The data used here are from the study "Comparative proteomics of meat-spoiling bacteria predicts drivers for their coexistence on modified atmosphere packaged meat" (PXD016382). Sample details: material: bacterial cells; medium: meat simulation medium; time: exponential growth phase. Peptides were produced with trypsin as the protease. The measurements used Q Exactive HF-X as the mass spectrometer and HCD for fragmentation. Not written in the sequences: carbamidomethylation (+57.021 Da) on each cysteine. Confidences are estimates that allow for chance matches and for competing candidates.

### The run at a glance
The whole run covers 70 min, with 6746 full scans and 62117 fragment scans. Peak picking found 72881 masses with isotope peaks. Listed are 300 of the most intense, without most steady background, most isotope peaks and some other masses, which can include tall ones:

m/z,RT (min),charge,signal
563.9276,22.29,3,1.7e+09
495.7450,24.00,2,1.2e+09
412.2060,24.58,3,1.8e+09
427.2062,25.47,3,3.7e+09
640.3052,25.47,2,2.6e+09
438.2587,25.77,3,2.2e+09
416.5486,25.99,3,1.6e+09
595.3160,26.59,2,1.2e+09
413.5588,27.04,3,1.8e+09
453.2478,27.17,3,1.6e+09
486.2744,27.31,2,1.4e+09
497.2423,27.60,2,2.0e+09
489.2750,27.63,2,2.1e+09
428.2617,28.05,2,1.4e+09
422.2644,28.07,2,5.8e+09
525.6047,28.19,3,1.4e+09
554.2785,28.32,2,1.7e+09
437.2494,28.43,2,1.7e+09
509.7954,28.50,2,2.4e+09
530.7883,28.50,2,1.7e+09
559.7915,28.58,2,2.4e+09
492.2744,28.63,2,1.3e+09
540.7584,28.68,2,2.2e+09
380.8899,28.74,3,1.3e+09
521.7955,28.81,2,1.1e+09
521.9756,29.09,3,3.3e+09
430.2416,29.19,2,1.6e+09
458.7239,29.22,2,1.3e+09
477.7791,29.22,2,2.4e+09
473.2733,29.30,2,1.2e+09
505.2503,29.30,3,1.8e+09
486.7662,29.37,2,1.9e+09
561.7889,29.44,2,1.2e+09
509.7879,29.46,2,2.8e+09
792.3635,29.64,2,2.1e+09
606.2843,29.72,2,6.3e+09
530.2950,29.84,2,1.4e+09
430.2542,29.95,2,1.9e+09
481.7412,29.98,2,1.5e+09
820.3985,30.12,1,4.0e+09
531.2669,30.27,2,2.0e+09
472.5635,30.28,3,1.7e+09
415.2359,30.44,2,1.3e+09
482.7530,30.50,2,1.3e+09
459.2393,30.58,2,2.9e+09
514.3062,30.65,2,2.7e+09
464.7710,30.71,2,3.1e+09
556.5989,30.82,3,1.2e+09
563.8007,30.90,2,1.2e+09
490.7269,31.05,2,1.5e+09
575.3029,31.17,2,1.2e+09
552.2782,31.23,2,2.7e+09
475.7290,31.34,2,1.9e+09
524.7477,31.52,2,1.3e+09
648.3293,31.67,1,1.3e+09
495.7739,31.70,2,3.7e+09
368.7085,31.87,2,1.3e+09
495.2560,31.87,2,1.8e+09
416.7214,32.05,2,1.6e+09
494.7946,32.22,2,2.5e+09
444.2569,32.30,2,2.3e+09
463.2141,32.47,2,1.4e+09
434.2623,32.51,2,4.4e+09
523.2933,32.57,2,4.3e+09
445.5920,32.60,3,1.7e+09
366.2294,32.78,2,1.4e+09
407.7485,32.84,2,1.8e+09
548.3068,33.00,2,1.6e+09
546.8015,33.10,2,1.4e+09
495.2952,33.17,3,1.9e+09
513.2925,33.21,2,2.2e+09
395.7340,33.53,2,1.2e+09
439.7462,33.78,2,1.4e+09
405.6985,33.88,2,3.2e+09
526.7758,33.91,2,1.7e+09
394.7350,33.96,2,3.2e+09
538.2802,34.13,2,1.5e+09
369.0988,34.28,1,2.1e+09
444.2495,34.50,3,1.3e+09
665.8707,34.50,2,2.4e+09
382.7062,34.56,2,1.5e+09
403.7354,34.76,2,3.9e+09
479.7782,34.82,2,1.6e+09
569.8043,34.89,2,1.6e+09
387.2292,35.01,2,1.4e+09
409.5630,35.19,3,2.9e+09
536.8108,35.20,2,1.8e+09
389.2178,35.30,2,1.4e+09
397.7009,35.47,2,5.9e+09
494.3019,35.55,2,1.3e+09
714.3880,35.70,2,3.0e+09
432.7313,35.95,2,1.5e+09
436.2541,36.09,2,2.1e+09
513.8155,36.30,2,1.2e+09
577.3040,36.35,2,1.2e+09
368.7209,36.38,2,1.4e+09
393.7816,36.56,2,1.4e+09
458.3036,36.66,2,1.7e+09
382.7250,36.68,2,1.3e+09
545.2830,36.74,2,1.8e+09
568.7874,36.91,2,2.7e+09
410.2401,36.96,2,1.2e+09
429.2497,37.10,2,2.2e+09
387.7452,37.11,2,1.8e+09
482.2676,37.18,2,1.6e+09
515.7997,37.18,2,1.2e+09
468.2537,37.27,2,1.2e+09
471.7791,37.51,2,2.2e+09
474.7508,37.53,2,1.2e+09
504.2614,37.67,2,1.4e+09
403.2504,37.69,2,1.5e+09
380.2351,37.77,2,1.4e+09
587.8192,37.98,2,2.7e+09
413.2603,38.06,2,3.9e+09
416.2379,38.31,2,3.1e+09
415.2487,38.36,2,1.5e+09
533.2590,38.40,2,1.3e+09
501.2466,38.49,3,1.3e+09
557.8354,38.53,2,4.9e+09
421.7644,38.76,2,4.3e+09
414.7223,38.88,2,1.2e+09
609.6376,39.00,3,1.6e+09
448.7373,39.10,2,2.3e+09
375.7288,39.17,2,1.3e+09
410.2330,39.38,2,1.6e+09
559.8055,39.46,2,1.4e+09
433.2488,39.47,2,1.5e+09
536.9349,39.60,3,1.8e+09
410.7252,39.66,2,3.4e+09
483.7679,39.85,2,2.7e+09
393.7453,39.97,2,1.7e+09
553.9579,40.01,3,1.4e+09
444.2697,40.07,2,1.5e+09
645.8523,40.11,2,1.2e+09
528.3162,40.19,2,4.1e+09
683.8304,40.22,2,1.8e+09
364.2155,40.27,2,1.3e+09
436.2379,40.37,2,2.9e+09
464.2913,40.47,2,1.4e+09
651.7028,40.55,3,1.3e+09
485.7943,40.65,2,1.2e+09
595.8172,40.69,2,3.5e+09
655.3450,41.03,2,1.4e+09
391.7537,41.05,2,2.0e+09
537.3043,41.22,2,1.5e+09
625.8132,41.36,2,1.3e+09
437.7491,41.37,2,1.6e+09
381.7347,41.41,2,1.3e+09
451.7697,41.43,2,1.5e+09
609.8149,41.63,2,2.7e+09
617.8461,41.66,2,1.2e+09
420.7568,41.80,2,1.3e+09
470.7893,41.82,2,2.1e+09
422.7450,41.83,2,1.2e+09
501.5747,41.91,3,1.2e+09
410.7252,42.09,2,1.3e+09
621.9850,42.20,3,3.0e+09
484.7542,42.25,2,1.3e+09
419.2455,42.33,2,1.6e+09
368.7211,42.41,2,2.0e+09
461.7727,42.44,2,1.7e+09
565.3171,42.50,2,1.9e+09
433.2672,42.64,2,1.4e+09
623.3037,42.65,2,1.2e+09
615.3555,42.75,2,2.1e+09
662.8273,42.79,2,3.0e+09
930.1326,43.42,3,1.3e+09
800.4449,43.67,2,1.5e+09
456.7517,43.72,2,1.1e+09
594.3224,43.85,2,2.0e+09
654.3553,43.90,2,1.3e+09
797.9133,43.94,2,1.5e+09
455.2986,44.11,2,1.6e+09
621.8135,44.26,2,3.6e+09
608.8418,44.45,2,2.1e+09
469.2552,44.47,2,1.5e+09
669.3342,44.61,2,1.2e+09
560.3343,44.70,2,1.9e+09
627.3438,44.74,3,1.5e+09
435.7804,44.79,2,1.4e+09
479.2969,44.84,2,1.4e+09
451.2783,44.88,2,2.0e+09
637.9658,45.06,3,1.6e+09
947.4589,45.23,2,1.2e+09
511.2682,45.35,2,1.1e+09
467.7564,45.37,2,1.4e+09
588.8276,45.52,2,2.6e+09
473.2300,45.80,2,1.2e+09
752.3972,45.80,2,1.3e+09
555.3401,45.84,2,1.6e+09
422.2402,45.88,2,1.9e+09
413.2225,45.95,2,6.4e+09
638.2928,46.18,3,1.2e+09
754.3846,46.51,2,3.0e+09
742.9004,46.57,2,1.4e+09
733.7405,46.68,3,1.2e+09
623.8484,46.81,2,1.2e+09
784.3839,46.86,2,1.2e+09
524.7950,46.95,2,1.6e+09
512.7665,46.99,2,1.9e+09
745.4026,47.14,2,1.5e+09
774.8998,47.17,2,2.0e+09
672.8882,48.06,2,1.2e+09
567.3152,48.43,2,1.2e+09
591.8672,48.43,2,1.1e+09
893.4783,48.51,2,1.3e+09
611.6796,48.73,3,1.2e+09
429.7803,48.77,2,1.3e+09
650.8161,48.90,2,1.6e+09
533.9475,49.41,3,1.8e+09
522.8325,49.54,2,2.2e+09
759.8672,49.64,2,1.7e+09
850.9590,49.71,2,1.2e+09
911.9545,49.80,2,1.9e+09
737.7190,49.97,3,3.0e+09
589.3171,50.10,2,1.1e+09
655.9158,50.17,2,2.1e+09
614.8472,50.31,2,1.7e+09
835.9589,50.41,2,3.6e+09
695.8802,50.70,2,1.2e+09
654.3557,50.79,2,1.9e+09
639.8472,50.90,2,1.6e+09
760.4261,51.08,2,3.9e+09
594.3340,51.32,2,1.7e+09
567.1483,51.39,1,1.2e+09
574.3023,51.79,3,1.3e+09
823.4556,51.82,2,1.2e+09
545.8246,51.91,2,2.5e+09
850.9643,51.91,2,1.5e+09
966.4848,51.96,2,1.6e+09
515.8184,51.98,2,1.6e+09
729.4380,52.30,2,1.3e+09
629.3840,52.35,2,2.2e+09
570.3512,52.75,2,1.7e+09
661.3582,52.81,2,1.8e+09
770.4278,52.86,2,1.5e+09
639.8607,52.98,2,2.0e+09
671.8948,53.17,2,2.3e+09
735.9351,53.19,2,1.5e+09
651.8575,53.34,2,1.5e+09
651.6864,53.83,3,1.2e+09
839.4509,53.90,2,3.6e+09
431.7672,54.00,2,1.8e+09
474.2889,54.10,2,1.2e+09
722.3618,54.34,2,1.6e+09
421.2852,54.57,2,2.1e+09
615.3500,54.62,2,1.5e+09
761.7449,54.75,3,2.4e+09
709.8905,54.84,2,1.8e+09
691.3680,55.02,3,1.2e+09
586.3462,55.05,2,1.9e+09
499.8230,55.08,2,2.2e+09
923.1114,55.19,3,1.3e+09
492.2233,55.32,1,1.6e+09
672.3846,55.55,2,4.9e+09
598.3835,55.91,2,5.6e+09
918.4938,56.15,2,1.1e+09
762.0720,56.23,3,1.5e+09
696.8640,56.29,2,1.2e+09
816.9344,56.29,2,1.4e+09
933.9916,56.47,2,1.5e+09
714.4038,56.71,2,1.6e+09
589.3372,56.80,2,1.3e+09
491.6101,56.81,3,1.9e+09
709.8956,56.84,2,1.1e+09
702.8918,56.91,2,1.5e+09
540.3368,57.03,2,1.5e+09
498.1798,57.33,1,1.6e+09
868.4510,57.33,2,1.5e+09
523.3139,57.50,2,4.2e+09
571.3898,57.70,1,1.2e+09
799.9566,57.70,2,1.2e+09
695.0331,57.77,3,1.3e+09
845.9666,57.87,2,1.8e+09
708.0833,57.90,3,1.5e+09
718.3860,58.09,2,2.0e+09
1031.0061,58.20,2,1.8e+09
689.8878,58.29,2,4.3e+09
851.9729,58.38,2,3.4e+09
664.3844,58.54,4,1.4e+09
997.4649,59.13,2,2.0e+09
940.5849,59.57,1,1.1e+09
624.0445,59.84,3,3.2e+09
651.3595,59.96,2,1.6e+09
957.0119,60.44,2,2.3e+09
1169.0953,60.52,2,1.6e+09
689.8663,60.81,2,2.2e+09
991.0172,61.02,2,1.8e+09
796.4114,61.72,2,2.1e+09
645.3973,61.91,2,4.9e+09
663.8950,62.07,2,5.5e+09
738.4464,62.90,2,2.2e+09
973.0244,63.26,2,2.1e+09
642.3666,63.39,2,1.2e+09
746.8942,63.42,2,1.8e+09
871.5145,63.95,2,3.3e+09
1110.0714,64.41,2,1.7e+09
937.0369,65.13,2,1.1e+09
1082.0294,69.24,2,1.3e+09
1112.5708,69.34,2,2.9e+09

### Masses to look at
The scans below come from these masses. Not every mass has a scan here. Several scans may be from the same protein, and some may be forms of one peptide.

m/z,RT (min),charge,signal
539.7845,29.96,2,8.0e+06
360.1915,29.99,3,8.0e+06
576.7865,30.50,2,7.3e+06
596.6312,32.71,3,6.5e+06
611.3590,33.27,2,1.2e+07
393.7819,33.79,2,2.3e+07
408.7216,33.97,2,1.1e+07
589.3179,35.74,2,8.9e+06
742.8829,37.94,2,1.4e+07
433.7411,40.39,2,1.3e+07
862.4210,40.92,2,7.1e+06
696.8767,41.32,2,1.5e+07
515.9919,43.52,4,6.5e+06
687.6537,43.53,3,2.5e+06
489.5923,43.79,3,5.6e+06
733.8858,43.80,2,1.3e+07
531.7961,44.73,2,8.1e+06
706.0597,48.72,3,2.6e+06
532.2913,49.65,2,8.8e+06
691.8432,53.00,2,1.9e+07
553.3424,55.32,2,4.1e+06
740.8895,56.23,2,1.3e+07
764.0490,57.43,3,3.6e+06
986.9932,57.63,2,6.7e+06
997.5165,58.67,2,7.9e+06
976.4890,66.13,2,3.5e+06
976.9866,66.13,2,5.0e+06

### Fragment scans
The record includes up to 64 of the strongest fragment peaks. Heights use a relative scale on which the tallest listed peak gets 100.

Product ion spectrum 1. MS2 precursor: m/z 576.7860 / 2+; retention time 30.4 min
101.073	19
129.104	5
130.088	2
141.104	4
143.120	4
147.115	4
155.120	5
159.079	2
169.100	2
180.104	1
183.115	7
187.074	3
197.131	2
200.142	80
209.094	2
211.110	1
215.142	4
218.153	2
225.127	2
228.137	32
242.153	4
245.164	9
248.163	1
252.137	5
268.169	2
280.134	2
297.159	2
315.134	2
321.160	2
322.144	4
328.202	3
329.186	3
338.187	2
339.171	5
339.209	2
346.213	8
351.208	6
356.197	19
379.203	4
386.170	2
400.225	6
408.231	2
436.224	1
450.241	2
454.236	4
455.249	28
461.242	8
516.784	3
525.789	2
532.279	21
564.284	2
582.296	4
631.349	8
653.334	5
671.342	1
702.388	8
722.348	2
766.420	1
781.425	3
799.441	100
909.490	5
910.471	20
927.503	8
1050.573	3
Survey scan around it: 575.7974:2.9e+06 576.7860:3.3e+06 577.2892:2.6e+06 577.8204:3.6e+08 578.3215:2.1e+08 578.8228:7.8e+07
Annotation: y1-NH3 = 130.088, y1 = 147.115, a2 = 159.079, b2 = 187.074, y3-NH3 = 329.186, y3 = 346.213, y7 = 766.420
Top hit: GEEAGSLYAQK
Probability: 55%
Not ruled out: ADQAYGLESAK (confidence 5%)
The fragments do not clearly separate these candidates.
From: Penicillin-binding protein (CKN69_08485, A0A7Z8CY58), if the peptide is right

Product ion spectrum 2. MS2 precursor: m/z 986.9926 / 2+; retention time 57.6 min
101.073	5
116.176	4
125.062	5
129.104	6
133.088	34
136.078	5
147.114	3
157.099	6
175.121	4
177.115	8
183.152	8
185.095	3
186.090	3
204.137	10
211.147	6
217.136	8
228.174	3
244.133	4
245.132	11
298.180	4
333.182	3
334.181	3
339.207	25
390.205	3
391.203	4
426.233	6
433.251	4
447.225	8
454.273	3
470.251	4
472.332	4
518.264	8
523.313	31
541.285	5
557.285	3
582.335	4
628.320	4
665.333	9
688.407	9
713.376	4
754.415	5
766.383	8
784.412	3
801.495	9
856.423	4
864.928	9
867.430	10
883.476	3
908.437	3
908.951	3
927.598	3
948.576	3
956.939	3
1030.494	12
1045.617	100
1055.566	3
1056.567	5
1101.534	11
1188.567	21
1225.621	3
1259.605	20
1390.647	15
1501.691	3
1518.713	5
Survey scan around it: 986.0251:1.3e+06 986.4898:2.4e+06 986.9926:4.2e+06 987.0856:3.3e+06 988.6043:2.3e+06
Annotation: immonium Q = 101.073, a2 = 129.104, immonium Y = 136.078, y1 = 147.114, b2 = 157.099, y2 = 204.137, b3 = 244.133, internal SPL = 298.180, y3 = 333.182, internal PLQ = 339.207, y4 = 447.225, b5 = 454.273, internal PLQM = 470.251, y5 = 518.264, internal PLQMA = 541.285, b6 = 582.335, internal PLQMAS = 628.320, y6 = 665.333, b7 = 713.376, y7 = 766.383, b8 = 784.412, y16-NH3++ = 856.423, y16++ = 864.928, y8 = 867.430, y17++ = 908.437, y9 = 1030.494, y10 = 1101.534, y11 = 1188.567, y12 = 1259.605, y13 = 1390.647, y14-NH3 = 1501.691, y14 = 1518.713
Top hit: GVSPLQMASAYTTFANEGK with an M+1 precursor
Probability: 99%
Not ruled out: -
From: Penicillin-binding protein (CKN69_08485, A0A7Z8CY58)

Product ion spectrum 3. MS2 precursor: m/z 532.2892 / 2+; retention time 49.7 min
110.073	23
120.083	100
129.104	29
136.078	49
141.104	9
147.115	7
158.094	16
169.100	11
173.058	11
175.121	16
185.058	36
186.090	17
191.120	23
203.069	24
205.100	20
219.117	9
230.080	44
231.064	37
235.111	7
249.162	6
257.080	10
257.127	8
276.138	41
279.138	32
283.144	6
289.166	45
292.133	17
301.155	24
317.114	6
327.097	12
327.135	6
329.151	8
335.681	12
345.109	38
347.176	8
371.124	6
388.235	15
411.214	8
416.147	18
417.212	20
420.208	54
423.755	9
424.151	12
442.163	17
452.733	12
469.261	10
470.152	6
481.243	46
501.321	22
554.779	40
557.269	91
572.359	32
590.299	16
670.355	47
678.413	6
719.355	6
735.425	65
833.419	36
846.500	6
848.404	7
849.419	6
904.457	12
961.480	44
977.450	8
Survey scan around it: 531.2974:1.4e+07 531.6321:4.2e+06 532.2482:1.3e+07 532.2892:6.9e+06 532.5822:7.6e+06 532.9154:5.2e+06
Annotation: immonium Y = 136.078, y1-NH3 = 158.094, b2 = 173.058, y1 = 175.121, b3 = 230.080, y3 = 289.166, a4 = 301.155, b4 = 329.151, y4 = 388.235, y5 = 501.321, y6 = 572.359, y7 = 735.425
Top hit: N[Deamidated]GGVYALVGGR
Probability: 98%
Not ruled out: -
From: Penicillin-binding protein (CKN69_08485, A0A7Z8CY58)

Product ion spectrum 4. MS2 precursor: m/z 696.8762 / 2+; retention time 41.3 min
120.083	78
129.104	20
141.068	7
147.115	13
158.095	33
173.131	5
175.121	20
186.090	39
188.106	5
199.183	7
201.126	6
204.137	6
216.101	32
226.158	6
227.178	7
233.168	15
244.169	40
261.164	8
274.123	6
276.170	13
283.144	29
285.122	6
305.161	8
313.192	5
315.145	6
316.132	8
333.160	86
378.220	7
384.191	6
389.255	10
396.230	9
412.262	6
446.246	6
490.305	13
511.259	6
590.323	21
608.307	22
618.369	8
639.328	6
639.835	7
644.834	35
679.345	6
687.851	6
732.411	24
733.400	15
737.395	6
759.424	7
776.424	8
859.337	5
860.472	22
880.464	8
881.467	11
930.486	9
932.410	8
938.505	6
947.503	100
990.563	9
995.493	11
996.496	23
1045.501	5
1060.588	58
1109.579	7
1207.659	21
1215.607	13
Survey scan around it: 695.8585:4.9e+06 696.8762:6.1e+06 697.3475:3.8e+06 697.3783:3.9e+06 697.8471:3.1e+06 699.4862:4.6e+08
Annotation: immonium F = 120.083, a2 = 158.095, internal LS-CO = 173.131, y1 = 175.121, b2 = 186.090, internal SQ-CO = 188.106, internal LS = 201.126, internal SQ = 216.101, internal FL-CO = 233.168, internal FL = 261.164, y2 = 276.170, a3 = 305.161, b3-NH3 = 316.132, b3 = 333.160, y3 = 389.255, b4 = 446.246, y4 = 490.305, y5 = 618.369, y6 = 732.411, y7 = 860.472, y8 = 947.503, y9 = 1060.588, y10 = 1207.659
Top hit: NAFLSQNQTLTR
Probability: 99%
Not ruled out: -
From: Penicillin-binding protein (CKN69_08485, A0A7Z8CY58)

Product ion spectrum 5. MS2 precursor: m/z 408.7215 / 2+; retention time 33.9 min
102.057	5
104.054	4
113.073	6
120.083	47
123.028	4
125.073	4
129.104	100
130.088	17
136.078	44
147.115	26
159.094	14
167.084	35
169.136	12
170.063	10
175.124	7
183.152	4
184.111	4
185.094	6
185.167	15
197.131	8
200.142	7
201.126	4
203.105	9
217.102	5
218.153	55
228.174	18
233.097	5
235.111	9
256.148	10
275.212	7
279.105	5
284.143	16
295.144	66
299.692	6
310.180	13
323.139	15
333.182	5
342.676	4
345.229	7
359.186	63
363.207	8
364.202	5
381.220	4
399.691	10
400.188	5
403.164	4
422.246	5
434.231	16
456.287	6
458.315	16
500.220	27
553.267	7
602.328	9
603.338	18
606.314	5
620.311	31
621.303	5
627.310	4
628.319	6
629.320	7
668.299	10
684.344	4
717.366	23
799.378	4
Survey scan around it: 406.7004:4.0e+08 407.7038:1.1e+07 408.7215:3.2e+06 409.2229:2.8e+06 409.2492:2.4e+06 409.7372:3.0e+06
Annotation: y1-H2O = 129.104, y1-NH3 = 130.088, y1 = 147.115, immonium W = 159.094, a2 = 169.136, b2 = 197.131, y2-H2O = 200.142, y2-NH3 = 201.126, y2 = 218.153, y3 = 333.182, y6++ = 359.186, internal WTD = 403.164, y4 = 434.231, internal PWTD = 500.220, y5 = 620.311, y6 = 717.366
Top hit: VPWTDAK
Probability: 99%
Not ruled out: -
From: Glutamate dehydrogenase (CKN69_11265, A0A5F0MCN0)

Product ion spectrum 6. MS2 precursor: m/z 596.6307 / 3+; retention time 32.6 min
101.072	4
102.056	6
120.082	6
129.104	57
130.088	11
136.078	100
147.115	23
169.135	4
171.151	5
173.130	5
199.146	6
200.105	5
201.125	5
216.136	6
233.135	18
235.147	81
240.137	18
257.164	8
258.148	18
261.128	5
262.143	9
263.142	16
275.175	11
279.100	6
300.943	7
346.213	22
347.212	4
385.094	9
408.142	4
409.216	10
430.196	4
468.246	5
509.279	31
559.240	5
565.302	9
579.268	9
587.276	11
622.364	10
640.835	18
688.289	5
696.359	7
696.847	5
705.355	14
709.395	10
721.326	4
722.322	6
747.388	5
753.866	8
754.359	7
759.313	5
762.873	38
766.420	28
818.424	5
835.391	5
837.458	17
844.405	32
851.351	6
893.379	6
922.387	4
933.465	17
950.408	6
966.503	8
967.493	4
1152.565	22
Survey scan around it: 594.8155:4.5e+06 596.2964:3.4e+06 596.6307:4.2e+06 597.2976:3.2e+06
Annotation: immonium Q = 101.072, immonium E = 102.056, y1-H2O = 129.104, y1-NH3 = 130.088, immonium Y = 136.078, y1 = 147.115, internal SL-CO = 173.130, internal AQ = 200.105, internal SL = 201.125, a2 = 235.147, y2-H2O = 257.164, y2-NH3 = 258.148, b2 = 263.142, y2 = 275.175, internal YD = 279.100, y3 = 346.213, internal YDE = 408.142, internal DEKG = 430.196, y4 = 509.279, y5 = 622.364, y12++ = 640.835, y13-H2O++ = 696.359, y13-NH3++ = 696.847, y13++ = 705.355, y6 = 709.395, y14-H2O++ = 753.866, y14-NH3++ = 754.359, y14++ = 762.873, y7 = 766.420, y15-H2O++ = 835.391, y8 = 837.458, y15++ = 844.405, y9 = 966.503, y11 = 1152.565
Top hit: VYDEKGEEAGSLYAQK with an M+1 precursor
Probability: 99%
Not ruled out: -
From: Penicillin-binding protein (CKN69_08485, A0A7Z8CY58)

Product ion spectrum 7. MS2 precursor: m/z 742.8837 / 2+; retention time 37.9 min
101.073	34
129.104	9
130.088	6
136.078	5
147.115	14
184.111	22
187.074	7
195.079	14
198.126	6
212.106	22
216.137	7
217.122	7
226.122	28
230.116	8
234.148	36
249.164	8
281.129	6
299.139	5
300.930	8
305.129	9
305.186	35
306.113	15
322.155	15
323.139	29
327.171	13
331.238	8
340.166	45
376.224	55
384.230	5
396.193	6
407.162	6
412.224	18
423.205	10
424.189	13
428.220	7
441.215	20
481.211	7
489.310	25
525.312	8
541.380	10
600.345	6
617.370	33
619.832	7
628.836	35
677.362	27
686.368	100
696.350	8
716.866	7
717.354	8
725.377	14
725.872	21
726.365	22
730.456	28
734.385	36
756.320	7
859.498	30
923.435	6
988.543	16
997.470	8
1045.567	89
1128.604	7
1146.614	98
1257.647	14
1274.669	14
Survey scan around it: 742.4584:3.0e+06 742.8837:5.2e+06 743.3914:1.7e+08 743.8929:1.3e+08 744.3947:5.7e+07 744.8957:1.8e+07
Annotation: y1-NH3 = 130.088, immonium Y = 136.078, y1 = 147.115, a2 = 249.164, y6-H2O++ = 396.193, y7 = 923.435
Top hit: IYTALNQDYQQK
Probability: 60%
Not ruled out: -
From: Penicillin-binding protein (CKN69_08485, A0A7Z8CY58), if the peptide is right

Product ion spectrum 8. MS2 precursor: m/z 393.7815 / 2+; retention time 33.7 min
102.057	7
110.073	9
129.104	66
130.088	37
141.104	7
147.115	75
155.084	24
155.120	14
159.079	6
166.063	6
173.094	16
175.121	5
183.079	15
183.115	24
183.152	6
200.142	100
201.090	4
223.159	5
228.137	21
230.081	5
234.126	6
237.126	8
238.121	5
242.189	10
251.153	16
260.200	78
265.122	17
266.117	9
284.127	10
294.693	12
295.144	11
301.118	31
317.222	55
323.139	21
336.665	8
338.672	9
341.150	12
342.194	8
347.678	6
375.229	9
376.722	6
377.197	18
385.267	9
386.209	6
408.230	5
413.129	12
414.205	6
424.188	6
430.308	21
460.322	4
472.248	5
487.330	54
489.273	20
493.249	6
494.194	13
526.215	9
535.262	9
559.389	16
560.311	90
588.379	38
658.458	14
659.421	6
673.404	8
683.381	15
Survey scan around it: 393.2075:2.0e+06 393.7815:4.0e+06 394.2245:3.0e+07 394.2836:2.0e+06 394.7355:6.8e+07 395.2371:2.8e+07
Annotation: y1-NH3 = 130.088, y1 = 147.115, y2 = 260.200, precursor-NH3++ = 385.267, y5 = 559.389, y6 = 658.458
Top hit: KVVSLLK
Probability: 55%
Not ruled out: -

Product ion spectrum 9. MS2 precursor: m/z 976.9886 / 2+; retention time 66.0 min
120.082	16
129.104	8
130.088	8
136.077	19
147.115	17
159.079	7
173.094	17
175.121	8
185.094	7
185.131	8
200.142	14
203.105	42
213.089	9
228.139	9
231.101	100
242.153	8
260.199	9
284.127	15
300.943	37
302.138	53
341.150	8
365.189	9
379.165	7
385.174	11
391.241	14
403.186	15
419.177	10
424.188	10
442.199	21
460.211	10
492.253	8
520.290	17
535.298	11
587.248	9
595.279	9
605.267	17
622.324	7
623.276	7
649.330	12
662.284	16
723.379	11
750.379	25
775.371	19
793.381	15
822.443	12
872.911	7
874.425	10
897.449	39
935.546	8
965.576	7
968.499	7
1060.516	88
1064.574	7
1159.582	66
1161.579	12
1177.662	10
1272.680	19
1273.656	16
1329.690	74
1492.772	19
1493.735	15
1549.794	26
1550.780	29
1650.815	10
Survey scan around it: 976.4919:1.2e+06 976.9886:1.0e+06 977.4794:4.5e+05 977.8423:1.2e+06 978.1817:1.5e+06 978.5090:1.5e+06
Annotation: immonium F = 120.082, y1-H2O = 129.104, y1-NH3 = 130.088, immonium Y = 136.077, y1 = 147.115, internal TG = 159.079, internal AT = 173.094, a2 = 203.105, b2-H2O = 213.089, b2 = 231.101, y2 = 260.199, b3-H2O = 284.127, b3 = 302.138, internal TGYG = 379.165, b4-H2O = 385.174, y3 = 391.241, b4 = 403.186, b5-H2O = 442.199, b5 = 460.211, y4 = 520.290, a6 = 595.279, b6-H2O = 605.267, b6 = 623.276, y5 = 649.330, b7-H2O = 662.284, y6 = 750.379, b8-H2O = 775.371, b8 = 793.381, y7 = 897.449, y8 = 1060.516, y9 = 1159.582, y10 = 1272.680, y11 = 1329.690, y12 = 1492.772, y13 = 1549.794, y14 = 1650.815
Top hit: TEATGYGLVYFTEEMLK with an M+1 precursor
Probability: 90%
Not ruled out: -
From: Glutamate dehydrogenase (CKN69_11265, A0A5F0MCN0)

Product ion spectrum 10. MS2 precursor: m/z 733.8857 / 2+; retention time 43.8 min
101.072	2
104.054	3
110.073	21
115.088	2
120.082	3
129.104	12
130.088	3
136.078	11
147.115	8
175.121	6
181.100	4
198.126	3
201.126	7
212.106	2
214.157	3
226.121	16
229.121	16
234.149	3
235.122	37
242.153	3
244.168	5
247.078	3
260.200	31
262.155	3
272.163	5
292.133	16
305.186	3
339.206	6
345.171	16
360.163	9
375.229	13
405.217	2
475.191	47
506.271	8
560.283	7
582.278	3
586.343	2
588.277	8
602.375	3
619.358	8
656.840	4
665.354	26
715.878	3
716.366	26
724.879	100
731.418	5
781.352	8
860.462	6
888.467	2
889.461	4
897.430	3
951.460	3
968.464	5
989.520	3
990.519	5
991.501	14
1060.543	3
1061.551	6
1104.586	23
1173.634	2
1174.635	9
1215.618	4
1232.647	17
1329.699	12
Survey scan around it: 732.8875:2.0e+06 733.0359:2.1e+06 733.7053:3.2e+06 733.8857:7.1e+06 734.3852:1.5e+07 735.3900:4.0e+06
Annotation: immonium Q = 101.072, immonium M = 104.054, immonium H = 110.073, y1 = 175.121, internal PQ-CO = 198.126, internal LS = 201.126, internal QL-CO = 214.157, internal PQ = 226.121, b2 = 235.122, internal QL = 242.153, y2 = 262.155, internal PQL = 339.206, b3-H2O = 345.171, y5 = 602.375, y11-NH3++ = 656.840, y11++ = 665.354, precursor-H2O++ = 724.879, y6 = 731.418, y7 = 860.462, y8 = 991.501, y9 = 1104.586, y10-NH3 = 1215.618, y10 = 1232.647, y11 = 1329.699
Top hit: HPQLMEENILSR
Probability: 99%
Not ruled out: -
From: Glutamate dehydrogenase (CKN69_11265, A0A5F0MCN0)

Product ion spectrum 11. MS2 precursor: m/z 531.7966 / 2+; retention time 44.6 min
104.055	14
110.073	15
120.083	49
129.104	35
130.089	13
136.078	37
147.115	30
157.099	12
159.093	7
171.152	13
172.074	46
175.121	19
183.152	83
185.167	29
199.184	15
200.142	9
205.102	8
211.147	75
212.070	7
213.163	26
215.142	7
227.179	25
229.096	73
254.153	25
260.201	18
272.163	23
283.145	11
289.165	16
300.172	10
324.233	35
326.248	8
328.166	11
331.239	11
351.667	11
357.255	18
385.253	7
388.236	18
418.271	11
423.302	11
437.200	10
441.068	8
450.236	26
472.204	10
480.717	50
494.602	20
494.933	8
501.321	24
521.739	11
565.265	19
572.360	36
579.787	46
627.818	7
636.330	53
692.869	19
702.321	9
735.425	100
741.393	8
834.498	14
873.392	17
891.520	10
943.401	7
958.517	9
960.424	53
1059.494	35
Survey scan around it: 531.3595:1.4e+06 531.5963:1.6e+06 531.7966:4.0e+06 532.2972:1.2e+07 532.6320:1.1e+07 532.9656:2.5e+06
Relative to scan 3, the neutral mass is about 0.99 Da lighter. The peaks in common include scan 3's y1, y3, y4, y5, y6 and y7. Moved by the same mass: scan 3's b2 to 172.074, b3 to 229.096, b4 to 328.166.
Annotation: immonium Y = 136.078, b2 = 172.074, y1 = 175.121, b3-NH3 = 212.070, b3 = 229.096, y3 = 289.165, a4 = 300.172, b4 = 328.166, y4 = 388.236, y5 = 501.321, y6 = 572.360, y7 = 735.425, y8 = 834.498, y9 = 891.520
Top hit: NGGVYALVGGR
Probability: 99%
Not ruled out: -
From: Penicillin-binding protein (CKN69_08485, A0A7Z8CY58)
Probably co-isolated: IPLLVVSGNHDSSTR, 3+, precursor 532.30. Ions: b2 = 211.147, b3 = 324.233, y4 = 450.236, y5 = 565.265, y8 = 873.392, y9 = 960.424, y10 = 1059.494

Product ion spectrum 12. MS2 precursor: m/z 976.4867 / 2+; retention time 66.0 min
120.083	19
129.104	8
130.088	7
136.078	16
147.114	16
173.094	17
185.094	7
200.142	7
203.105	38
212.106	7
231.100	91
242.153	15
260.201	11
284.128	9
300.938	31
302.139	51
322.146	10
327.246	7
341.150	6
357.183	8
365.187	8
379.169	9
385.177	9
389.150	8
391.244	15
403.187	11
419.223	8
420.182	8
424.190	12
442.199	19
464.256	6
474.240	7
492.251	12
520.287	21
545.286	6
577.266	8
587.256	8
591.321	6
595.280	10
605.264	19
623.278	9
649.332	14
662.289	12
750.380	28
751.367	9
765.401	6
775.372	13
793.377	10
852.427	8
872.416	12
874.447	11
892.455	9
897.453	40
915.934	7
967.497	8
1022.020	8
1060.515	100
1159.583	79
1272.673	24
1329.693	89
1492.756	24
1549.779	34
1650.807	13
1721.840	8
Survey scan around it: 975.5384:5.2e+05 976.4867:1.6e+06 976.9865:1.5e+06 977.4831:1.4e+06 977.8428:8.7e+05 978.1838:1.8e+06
Annotation: immonium F = 120.083, y1-H2O = 129.104, y1-NH3 = 130.088, immonium Y = 136.078, y1 = 147.114, internal AT = 173.094, a2 = 203.105, b2 = 231.100, y2 = 260.201, b3-H2O = 284.128, b3 = 302.139, internal TGY = 322.146, internal TGYG = 379.169, b4-H2O = 385.177, y3 = 391.244, b4 = 403.187, b5-H2O = 442.199, y4 = 520.287, a6 = 595.280, b6-H2O = 605.264, b6 = 623.278, y5 = 649.332, b7-H2O = 662.289, y6 = 750.380, b8-H2O = 775.372, b8 = 793.377, y15-H2O++ = 852.427, b9-H2O = 874.447, b9 = 892.455, y7 = 897.453, y8 = 1060.515, y9 = 1159.583, y10 = 1272.673, y11 = 1329.693, y12 = 1492.756, y13 = 1549.779, y14 = 1650.807
Top hit: TEATGYGLVYFTEEMLK
Probability: 99%
Not ruled out: -
From: Glutamate dehydrogenase (CKN69_11265, A0A5F0MCN0)

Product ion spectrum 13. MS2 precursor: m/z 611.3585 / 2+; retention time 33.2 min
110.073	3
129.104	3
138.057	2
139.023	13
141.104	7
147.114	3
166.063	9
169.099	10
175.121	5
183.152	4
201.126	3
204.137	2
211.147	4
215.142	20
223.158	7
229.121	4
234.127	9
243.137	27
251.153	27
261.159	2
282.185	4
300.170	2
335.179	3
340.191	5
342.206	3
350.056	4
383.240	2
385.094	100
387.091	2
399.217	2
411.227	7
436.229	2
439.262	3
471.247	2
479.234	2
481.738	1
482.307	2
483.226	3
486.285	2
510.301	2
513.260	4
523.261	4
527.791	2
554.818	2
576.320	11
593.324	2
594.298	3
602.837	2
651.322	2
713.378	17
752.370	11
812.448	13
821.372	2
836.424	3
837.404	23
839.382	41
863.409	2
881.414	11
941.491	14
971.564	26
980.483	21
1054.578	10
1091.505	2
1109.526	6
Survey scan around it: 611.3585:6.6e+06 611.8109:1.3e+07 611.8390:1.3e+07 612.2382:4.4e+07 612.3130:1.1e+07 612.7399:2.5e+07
Annotation: immonium H = 110.073, y1-H2O = 129.104, y1 = 147.114, a2 = 223.158, b2 = 251.153, y9++ = 486.285, y10++ = 554.818, y9 = 971.564
Top hit: LHPSVNQSIVK
Probability: 90%
Not ruled out: -
From: Glutamate dehydrogenase (CKN69_11265, A0A5F0MCN0)
Probably co-isolated: IEVETQSTMGK, 2+, precursor 611.81. Ions: y2 = 204.137, b2 = 243.137, y3 = 335.179, b3 = 342.206, y4 = 436.229, y5 = 523.261, y6 = 651.322, y7 = 752.370, y8 = 881.414, y9 = 980.483, y10 = 1109.526

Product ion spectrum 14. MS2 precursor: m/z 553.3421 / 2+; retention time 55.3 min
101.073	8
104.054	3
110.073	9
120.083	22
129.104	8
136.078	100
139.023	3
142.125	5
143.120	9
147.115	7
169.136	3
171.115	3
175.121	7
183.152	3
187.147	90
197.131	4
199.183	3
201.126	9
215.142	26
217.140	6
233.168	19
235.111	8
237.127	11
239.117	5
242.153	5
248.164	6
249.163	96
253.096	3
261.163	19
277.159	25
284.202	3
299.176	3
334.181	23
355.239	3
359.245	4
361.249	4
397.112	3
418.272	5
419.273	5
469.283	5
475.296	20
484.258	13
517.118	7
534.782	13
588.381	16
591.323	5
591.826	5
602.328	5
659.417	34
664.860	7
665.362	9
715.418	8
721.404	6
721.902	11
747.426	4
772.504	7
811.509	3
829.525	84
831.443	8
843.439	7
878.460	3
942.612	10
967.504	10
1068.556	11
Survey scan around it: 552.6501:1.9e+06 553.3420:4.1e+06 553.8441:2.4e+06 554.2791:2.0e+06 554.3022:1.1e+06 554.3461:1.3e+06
Annotation: y1-H2O = 129.104, immonium Y = 136.078, internal LG-CO = 143.120, y1 = 147.115, internal LG = 171.115, internal GLA = 242.153, y2 = 248.164, a2 = 249.163, b2 = 277.159, internal LGL = 284.202, internal ALGG = 299.176, b3 = 334.181, internal LGLA = 355.239, y3 = 361.249, y4 = 418.272, y5 = 475.296, y6 = 588.381, y7 = 659.417, y8 = 772.504, y9-H2O = 811.509, y9 = 829.525, y10 = 942.612
Top hit: YLGLALGGLTK
Probability: 99%
Not ruled out: -
From: Penicillin-binding protein (CKN69_08485, A0A7Z8CY58)
Probably co-isolated: TIIFITHDLNEALR, 3+, precursor 552.65. Ions: y1 = 175.121, b2 = 215.142, y3 = 359.245, y6 = 715.418, y8 = 967.504, y9 = 1068.556

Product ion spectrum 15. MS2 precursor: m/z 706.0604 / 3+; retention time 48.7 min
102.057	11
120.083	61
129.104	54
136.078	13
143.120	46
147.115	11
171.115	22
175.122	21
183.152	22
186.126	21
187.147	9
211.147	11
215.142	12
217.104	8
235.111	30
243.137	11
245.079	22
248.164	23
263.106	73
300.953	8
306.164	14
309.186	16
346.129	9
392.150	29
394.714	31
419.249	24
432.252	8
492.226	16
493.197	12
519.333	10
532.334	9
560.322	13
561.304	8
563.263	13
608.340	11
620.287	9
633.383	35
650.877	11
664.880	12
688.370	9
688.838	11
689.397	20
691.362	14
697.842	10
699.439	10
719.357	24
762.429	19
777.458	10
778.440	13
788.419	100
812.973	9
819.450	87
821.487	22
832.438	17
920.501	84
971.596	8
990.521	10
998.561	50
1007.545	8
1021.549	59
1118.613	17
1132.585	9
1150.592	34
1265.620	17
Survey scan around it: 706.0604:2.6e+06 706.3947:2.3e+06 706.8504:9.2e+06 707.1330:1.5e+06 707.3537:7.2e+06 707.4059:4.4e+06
Annotation: y1 = 175.122, y8++ = 394.714, b5 = 492.226, y6 = 560.322, b6 = 563.263, b13++ = 608.340, b7 = 620.287, b14++ = 664.880, y7 = 691.362, b8 = 719.357, y16++ = 777.458, y8 = 788.419, y17++ = 812.973, b9 = 832.438, b11 = 990.521, y10 = 998.561, b12 = 1118.613
Top hit: LN[Ammonia-loss]GSHAGVLTGKPIPMGGSLAR
Probability: 70%
Not ruled out: -
From: Glutamate dehydrogenase (CKN69_11265, A0A5F0MCN0), if the peptide is right

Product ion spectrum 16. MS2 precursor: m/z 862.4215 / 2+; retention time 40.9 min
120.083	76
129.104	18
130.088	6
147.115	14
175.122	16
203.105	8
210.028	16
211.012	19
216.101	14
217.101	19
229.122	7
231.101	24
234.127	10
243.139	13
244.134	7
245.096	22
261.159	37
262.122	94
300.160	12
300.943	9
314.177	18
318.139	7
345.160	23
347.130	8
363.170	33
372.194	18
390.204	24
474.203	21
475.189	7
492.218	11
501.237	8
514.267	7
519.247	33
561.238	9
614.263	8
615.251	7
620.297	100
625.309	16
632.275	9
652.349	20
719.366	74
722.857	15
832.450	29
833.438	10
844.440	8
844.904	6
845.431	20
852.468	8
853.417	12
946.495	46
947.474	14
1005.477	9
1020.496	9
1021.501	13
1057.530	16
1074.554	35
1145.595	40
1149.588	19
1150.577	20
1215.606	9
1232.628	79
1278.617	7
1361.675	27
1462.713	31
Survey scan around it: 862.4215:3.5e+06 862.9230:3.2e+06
Annotation: immonium F = 120.083, y1-H2O = 129.104, y1-NH3 = 130.088, y1 = 147.115, internal TE-CO = 203.105, internal NT = 216.101, internal TE = 231.101, a2 = 234.127, y2-NH3 = 244.134, b2-NH3 = 245.096, y2 = 261.159, b2 = 262.122, b3-H2O = 345.160, b3 = 363.170, y3-H2O = 372.194, y3 = 390.204, b4-H2O = 474.203, b4-NH3 = 475.189, b4 = 492.218, y4-H2O = 501.237, y4 = 519.247, b5-H2O = 561.238, y5 = 620.297, b6-H2O = 632.275, y6 = 719.366, y13-H2O++ = 722.857, y7 = 832.450, precursor-H2O++ = 853.417, y8 = 946.495, b9 = 1005.477, y9-NH3 = 1057.530, y9 = 1074.554, y10 = 1145.595, y11-NH3 = 1215.606, y11 = 1232.628, y12 = 1361.675, y13 = 1462.713
Top hit: FNTESAQNIVTEENK
Probability: 99%
Not ruled out: -
From: Penicillin-binding protein (CKN69_08485, A0A7Z8CY58)

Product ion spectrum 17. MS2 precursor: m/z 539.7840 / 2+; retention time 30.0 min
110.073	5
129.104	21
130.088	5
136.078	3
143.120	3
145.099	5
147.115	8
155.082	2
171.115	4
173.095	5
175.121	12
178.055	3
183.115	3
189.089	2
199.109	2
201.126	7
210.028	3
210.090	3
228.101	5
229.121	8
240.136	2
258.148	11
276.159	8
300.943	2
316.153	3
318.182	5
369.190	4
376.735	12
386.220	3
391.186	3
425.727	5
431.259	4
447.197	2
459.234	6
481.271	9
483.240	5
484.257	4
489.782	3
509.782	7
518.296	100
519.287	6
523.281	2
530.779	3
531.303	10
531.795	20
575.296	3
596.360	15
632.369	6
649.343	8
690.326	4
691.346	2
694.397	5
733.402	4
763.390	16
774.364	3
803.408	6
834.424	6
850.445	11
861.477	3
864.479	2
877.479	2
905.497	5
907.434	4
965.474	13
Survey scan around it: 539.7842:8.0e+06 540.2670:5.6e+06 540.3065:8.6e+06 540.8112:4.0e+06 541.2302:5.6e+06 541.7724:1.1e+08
Annotation: y1-H2O = 129.104, y1-NH3 = 130.088, y1 = 147.115, a2 = 201.126, b2 = 229.121, y2-H2O = 258.148, y2 = 276.159, b3 = 316.153, y3 = 391.186, y7++ = 425.727, b4 = 447.197, y8++ = 483.240, y4 = 519.287, precursor-H2O++ = 530.779, y5 = 632.369, b7 = 803.408, y7 = 850.445, y8 = 965.474
Top hit: IDSMLKDEK
Probability: 99%
Not ruled out: -
From: Penicillin-binding protein (CKN69_08485, A0A7Z8CY58)

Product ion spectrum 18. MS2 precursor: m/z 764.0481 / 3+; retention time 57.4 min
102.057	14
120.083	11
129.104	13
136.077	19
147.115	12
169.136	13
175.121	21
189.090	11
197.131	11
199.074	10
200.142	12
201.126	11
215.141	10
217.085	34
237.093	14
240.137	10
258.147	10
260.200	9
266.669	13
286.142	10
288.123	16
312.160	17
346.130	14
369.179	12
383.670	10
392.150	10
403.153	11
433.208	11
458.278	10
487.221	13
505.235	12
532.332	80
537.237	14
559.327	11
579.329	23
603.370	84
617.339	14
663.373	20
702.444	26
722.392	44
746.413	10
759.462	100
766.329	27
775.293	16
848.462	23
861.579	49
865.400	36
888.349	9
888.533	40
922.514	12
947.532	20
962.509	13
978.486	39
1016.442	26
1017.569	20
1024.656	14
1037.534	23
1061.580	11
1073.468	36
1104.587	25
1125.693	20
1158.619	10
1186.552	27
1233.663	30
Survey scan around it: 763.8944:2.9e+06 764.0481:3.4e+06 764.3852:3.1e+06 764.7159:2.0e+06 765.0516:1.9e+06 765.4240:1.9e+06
Annotation: immonium E = 102.057, immonium F = 120.083, immonium Y = 136.077, y1 = 175.121, a2 = 189.090, b2-H2O = 199.074, internal LS = 201.126, b2 = 217.085, internal GLS-H2O = 240.137, internal GLS = 258.147, y4++ = 266.669, internal EGV = 286.142, b3 = 346.130, internal SEEG = 403.153, y4 = 532.332, b9++ = 537.237, y5 = 603.370, y6 = 702.444, y7 = 759.462, b6 = 775.293, b8 = 1016.442, y18++ = 1037.534, b9 = 1073.468, y10 = 1104.587, b10 = 1186.552
Top hit: TDEEHYLQGLSEEGVAPLFR
Probability: 99%
Not ruled out: -
From: Penicillin-binding protein (CKN69_08485, A0A7Z8CY58)

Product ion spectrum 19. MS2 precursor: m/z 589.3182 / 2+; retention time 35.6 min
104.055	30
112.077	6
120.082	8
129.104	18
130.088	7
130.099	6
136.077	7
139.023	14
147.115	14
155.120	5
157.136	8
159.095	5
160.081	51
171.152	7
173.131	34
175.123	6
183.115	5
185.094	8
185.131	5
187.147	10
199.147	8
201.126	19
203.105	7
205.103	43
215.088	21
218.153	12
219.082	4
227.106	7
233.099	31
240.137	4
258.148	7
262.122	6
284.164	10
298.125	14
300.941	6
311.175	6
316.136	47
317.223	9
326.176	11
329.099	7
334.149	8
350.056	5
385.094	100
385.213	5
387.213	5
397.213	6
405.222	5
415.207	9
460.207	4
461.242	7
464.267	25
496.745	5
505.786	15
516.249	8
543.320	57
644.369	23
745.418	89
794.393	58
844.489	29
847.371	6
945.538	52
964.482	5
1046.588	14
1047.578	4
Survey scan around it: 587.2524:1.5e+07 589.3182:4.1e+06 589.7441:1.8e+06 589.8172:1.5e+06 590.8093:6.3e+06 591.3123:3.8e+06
Annotation: immonium M = 104.055, y1-H2O = 129.104, y1-NH3 = 130.088, y1 = 147.115, internal TT-H2O = 185.094, y2-NH3 = 201.126, internal TT = 203.105, a2 = 205.103, b2-H2O = 215.088, y2 = 218.153, internal PE = 227.106, b2 = 233.099, b3-H2O = 316.136, y3 = 317.223, internal PEV = 326.176, b3 = 334.149, internal PEVA = 397.213, b4-H2O = 415.207, y9-H2O++ = 464.267, y5 = 543.320, y6 = 644.369, y7 = 745.418, y8 = 844.489, y9 = 945.538, y10 = 1046.588
Top hit: MTTVTTPEVAK
Probability: 99%
Not ruled out: -
From: Penicillin-binding protein (CKN69_08485, A0A7Z8CY58)

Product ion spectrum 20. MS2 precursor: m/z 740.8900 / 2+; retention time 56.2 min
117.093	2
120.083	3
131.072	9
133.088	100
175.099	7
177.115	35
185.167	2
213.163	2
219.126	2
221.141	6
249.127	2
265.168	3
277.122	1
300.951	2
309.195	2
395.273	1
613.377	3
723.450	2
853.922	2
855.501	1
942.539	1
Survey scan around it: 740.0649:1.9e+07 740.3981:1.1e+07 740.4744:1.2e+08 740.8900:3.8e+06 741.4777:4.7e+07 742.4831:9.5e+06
Annotation: immonium F = 120.083, a2 = 249.127, b2 = 277.122, y5 = 613.377, y7 = 855.501, y8 = 942.539
Top hit: EFFNSIEPVLER with an M+1 precursor
Probability: 80%
Not ruled out: -
From: Glutamate dehydrogenase (CKN69_11265, A0A5F0MCN0), if the peptide is right

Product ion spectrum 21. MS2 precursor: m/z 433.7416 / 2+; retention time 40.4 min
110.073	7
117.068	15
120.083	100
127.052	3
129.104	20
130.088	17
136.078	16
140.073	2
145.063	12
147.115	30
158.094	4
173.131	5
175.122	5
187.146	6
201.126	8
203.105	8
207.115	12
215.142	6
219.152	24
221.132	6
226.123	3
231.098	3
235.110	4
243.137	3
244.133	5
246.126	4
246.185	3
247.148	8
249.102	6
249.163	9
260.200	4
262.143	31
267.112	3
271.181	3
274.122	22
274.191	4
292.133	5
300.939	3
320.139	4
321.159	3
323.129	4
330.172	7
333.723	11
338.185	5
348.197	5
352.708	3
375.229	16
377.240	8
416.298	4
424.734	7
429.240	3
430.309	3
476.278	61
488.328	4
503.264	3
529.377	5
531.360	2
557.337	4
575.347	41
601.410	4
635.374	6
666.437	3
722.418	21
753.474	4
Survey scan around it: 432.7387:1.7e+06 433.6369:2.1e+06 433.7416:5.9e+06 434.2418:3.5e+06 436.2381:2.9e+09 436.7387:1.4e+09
Annotation: a2 = 117.068, immonium F = 120.083, b2-H2O = 127.052, y1-H2O = 129.104, y1-NH3 = 130.088, b2 = 145.063, y1 = 147.115, internal VT-CO = 173.131, internal TL-CO = 187.146, internal VT = 201.126, internal SF-CO = 207.115, internal TL = 215.142, internal FV-CO = 219.152, internal SF = 235.110, y2-H2O = 244.133, internal FV = 247.148, y2 = 262.143, b3-H2O = 274.122, b3 = 292.133, internal TLD = 330.172, internal FVT = 348.197, y6-H2O++ = 352.708, y3 = 375.229, precursor-H2O++ = 424.734, internal VTLD = 429.240, y4 = 476.278, y5-H2O = 557.337, y5 = 575.347, y6 = 722.418
Top hit: GSFVTLDK
Probability: 99%
Not ruled out: -
From: Penicillin-binding protein (CKN69_08485, A0A7Z8CY58)

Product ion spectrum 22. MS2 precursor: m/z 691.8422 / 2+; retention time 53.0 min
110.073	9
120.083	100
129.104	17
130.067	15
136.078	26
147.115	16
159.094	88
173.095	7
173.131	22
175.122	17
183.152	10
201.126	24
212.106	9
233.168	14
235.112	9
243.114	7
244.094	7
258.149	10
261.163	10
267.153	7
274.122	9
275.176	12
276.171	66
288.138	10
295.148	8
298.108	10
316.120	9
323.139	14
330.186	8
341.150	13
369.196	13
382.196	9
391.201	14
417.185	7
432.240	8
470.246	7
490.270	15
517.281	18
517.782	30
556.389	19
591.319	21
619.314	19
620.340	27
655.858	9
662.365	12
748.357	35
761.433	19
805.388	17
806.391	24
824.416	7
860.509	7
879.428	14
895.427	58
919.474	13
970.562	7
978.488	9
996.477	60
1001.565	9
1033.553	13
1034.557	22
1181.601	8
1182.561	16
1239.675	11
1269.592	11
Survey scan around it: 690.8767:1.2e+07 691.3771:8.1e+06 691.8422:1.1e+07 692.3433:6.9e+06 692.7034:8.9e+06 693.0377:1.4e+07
Annotation: immonium F = 120.083, immonium W = 159.094, a2 = 173.131, y1 = 175.122, b2 = 201.126, internal SW = 274.122, y2 = 276.171, internal WT = 288.138, b3-H2O = 369.196, y3 = 391.201, b4-H2O = 470.246, y4 = 490.270, y5 = 619.314, y6 = 748.357, y7 = 895.427, y8 = 996.477, y9 = 1182.561, y10 = 1269.592
Top hit: LSWTFEEVDTR
Probability: 99%
Not ruled out: -
From: Glutamate dehydrogenase (CKN69_11265, A0A5F0MCN0)

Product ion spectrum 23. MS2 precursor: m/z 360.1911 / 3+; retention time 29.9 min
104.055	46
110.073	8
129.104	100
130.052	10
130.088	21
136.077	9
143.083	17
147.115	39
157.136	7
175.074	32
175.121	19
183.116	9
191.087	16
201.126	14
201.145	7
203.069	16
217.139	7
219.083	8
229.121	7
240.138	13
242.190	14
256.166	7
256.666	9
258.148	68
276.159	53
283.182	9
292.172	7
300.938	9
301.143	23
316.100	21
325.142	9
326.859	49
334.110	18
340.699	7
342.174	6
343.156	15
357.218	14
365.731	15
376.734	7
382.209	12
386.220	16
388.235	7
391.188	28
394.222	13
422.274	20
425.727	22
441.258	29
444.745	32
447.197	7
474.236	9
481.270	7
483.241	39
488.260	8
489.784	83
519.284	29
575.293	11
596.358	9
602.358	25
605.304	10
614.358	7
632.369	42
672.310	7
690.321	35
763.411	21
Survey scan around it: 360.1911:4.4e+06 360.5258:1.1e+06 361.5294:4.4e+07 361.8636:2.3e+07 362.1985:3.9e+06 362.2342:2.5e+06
The same neutral mass as scan 17, at another charge and at about the same time. The peaks in common include that scan's b4, y1, y2, y3, y4, y5, y7++ and y8++.
Annotation: immonium M = 104.055, y1-H2O = 129.104, y1-NH3 = 130.088, y1 = 147.115, a2 = 201.126, b2 = 229.121, y2-H2O = 258.148, y2 = 276.159, internal DSM-H2O = 316.100, internal DSM = 334.110, internal LKD = 357.218, y6++ = 382.209, y3 = 391.188, y7++ = 425.727, b4 = 447.197, y8-H2O++ = 474.236, y8++ = 483.241, internal MLKD = 488.260, y4 = 519.284, y5-H2O = 614.358, y5 = 632.369, y6 = 763.411
Top hit: IDSMLKDEK
Probability: 99%
Not ruled out: -
From: Penicillin-binding protein (CKN69_08485, A0A7Z8CY58)

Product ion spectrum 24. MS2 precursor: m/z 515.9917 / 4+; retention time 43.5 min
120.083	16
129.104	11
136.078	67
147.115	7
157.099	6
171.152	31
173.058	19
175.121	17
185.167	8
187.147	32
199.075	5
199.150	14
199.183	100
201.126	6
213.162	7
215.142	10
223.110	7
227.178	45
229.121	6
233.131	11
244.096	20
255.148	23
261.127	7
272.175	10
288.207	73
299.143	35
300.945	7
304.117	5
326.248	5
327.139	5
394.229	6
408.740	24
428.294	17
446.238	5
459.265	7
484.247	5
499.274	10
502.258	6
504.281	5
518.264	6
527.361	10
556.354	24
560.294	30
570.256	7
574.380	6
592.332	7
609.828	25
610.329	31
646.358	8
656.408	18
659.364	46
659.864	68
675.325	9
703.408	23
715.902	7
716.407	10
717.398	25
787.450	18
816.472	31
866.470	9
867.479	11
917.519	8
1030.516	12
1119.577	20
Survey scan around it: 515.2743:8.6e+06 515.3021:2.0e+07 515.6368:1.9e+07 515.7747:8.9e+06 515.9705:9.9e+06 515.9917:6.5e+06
Annotation: immonium Y = 136.078, a2 = 157.099, y1 = 175.121, y4 = 504.281, y9++ = 570.256, y11++ = 675.325
Top hit: SPSYYNPIDHMDHSIER
Probability: 90%
Not ruled out: -
From: Penicillin-binding protein (CKN69_08485, A0A7Z8CY58)

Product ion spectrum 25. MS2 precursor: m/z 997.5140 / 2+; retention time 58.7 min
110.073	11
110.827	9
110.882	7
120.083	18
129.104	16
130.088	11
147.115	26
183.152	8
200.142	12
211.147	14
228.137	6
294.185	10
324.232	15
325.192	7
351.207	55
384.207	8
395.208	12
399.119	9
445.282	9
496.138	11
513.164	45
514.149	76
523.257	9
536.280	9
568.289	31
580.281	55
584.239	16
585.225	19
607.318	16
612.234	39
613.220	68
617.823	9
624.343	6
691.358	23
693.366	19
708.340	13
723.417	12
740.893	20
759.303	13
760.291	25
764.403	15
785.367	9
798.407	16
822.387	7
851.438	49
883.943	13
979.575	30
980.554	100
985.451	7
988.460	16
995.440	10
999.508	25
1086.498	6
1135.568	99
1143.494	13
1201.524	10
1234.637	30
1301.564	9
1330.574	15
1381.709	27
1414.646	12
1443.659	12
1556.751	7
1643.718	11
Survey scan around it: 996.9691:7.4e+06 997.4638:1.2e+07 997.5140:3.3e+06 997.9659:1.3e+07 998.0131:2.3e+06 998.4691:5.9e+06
Annotation: a2 = 200.142, b2 = 228.137, b3 = 325.192, y3 = 395.208, y6 = 708.340, y7 = 822.387, y15++ = 883.943, y8 = 985.451, y9 = 1086.498, y10 = 1201.524, y11 = 1330.574, y12 = 1443.659, y13 = 1556.751
Top hit: NLPLLLEDTYNPTDGYR
Probability: 90%
Not ruled out: -
From: Penicillin-binding protein (CKN69_08485, A0A7Z8CY58)

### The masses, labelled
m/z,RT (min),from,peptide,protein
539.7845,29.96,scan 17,IDSMLKDEK,Penicillin-binding protein (A0A7Z8CY58)
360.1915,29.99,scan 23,IDSMLKDEK,Penicillin-binding protein (A0A7Z8CY58)
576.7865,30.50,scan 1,GEEAGSLYAQK (uncertain),"Penicillin-binding protein (A0A7Z8CY58), if the peptide is right"
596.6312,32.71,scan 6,VYDEKGEEAGSLYAQK with an M+1 precursor,Penicillin-binding protein (A0A7Z8CY58)
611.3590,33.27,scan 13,LHPSVNQSIVK,Glutamate dehydrogenase (A0A5F0MCN0)
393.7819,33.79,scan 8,KVVSLLK (uncertain),-
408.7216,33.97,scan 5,VPWTDAK,Glutamate dehydrogenase (A0A5F0MCN0)
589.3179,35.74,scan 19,MTTVTTPEVAK,Penicillin-binding protein (A0A7Z8CY58)
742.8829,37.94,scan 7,IYTALNQDYQQK (uncertain),"Penicillin-binding protein (A0A7Z8CY58), if the peptide is right"
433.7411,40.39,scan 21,GSFVTLDK,Penicillin-binding protein (A0A7Z8CY58)
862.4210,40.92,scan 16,FNTESAQNIVTEENK,Penicillin-binding protein (A0A7Z8CY58)
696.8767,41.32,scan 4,NAFLSQNQTLTR,Penicillin-binding protein (A0A7Z8CY58)
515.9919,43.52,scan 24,SPSYYNPIDHMDHSIER,Penicillin-binding protein (A0A7Z8CY58)
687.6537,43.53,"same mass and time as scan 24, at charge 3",SPSYYNPIDHMDHSIER,Penicillin-binding protein (A0A7Z8CY58)
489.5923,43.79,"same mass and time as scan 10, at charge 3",HPQLMEENILSR,Glutamate dehydrogenase (A0A5F0MCN0)
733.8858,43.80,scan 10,HPQLMEENILSR,Glutamate dehydrogenase (A0A5F0MCN0)
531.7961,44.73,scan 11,NGGVYALVGGR,Penicillin-binding protein (A0A7Z8CY58)
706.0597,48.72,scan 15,LN[Ammonia-loss]GSHAGVLTGKPIPMGGSLAR (uncertain),"Glutamate dehydrogenase (A0A5F0MCN0), if the peptide is right"
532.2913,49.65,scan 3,N[Deamidated]GGVYALVGGR,Penicillin-binding protein (A0A7Z8CY58)
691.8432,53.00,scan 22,LSWTFEEVDTR,Glutamate dehydrogenase (A0A5F0MCN0)
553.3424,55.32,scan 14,YLGLALGGLTK,Penicillin-binding protein (A0A7Z8CY58)
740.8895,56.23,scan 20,EFFNSIEPVLER with an M+1 precursor (uncertain),"Glutamate dehydrogenase (A0A5F0MCN0), if the peptide is right"
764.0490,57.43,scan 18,TDEEHYLQGLSEEGVAPLFR,Penicillin-binding protein (A0A7Z8CY58)
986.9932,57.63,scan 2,GVSPLQMASAYTTFANEGK with an M+1 precursor,Penicillin-binding protein (A0A7Z8CY58)
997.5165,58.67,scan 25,NLPLLLEDTYNPTDGYR,Penicillin-binding protein (A0A7Z8CY58)
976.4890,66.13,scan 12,TEATGYGLVYFTEEMLK,Glutamate dehydrogenase (A0A5F0MCN0)
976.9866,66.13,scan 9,TEATGYGLVYFTEEMLK with an M+1 precursor,Glutamate dehydrogenase (A0A5F0MCN0)

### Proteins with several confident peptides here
- Scans 2, 3, 4, 6, 11, 14, 16, 17, 18, 19, 21, 23, 24 and 25: 12 peptides of Penicillin-binding protein (CKN69_08485, A0A7Z8CY58). These scans cover residues 82-105, 161-172, 238-254, 278-294, 366-376, 414-422, 486-515, 541-551, 616-635 and 650-664 of its 708 residues. Scans 1 and 7 may belong here too.
- Scans 5, 9, 10, 12, 13 and 22: 5 peptides of Glutamate dehydrogenase (CKN69_11265, A0A5F0MCN0). These scans cover residues 43-54, 66-72, 98-108, 209-225 and 391-401 of its 448 residues. Scans 15 and 20 may belong here too.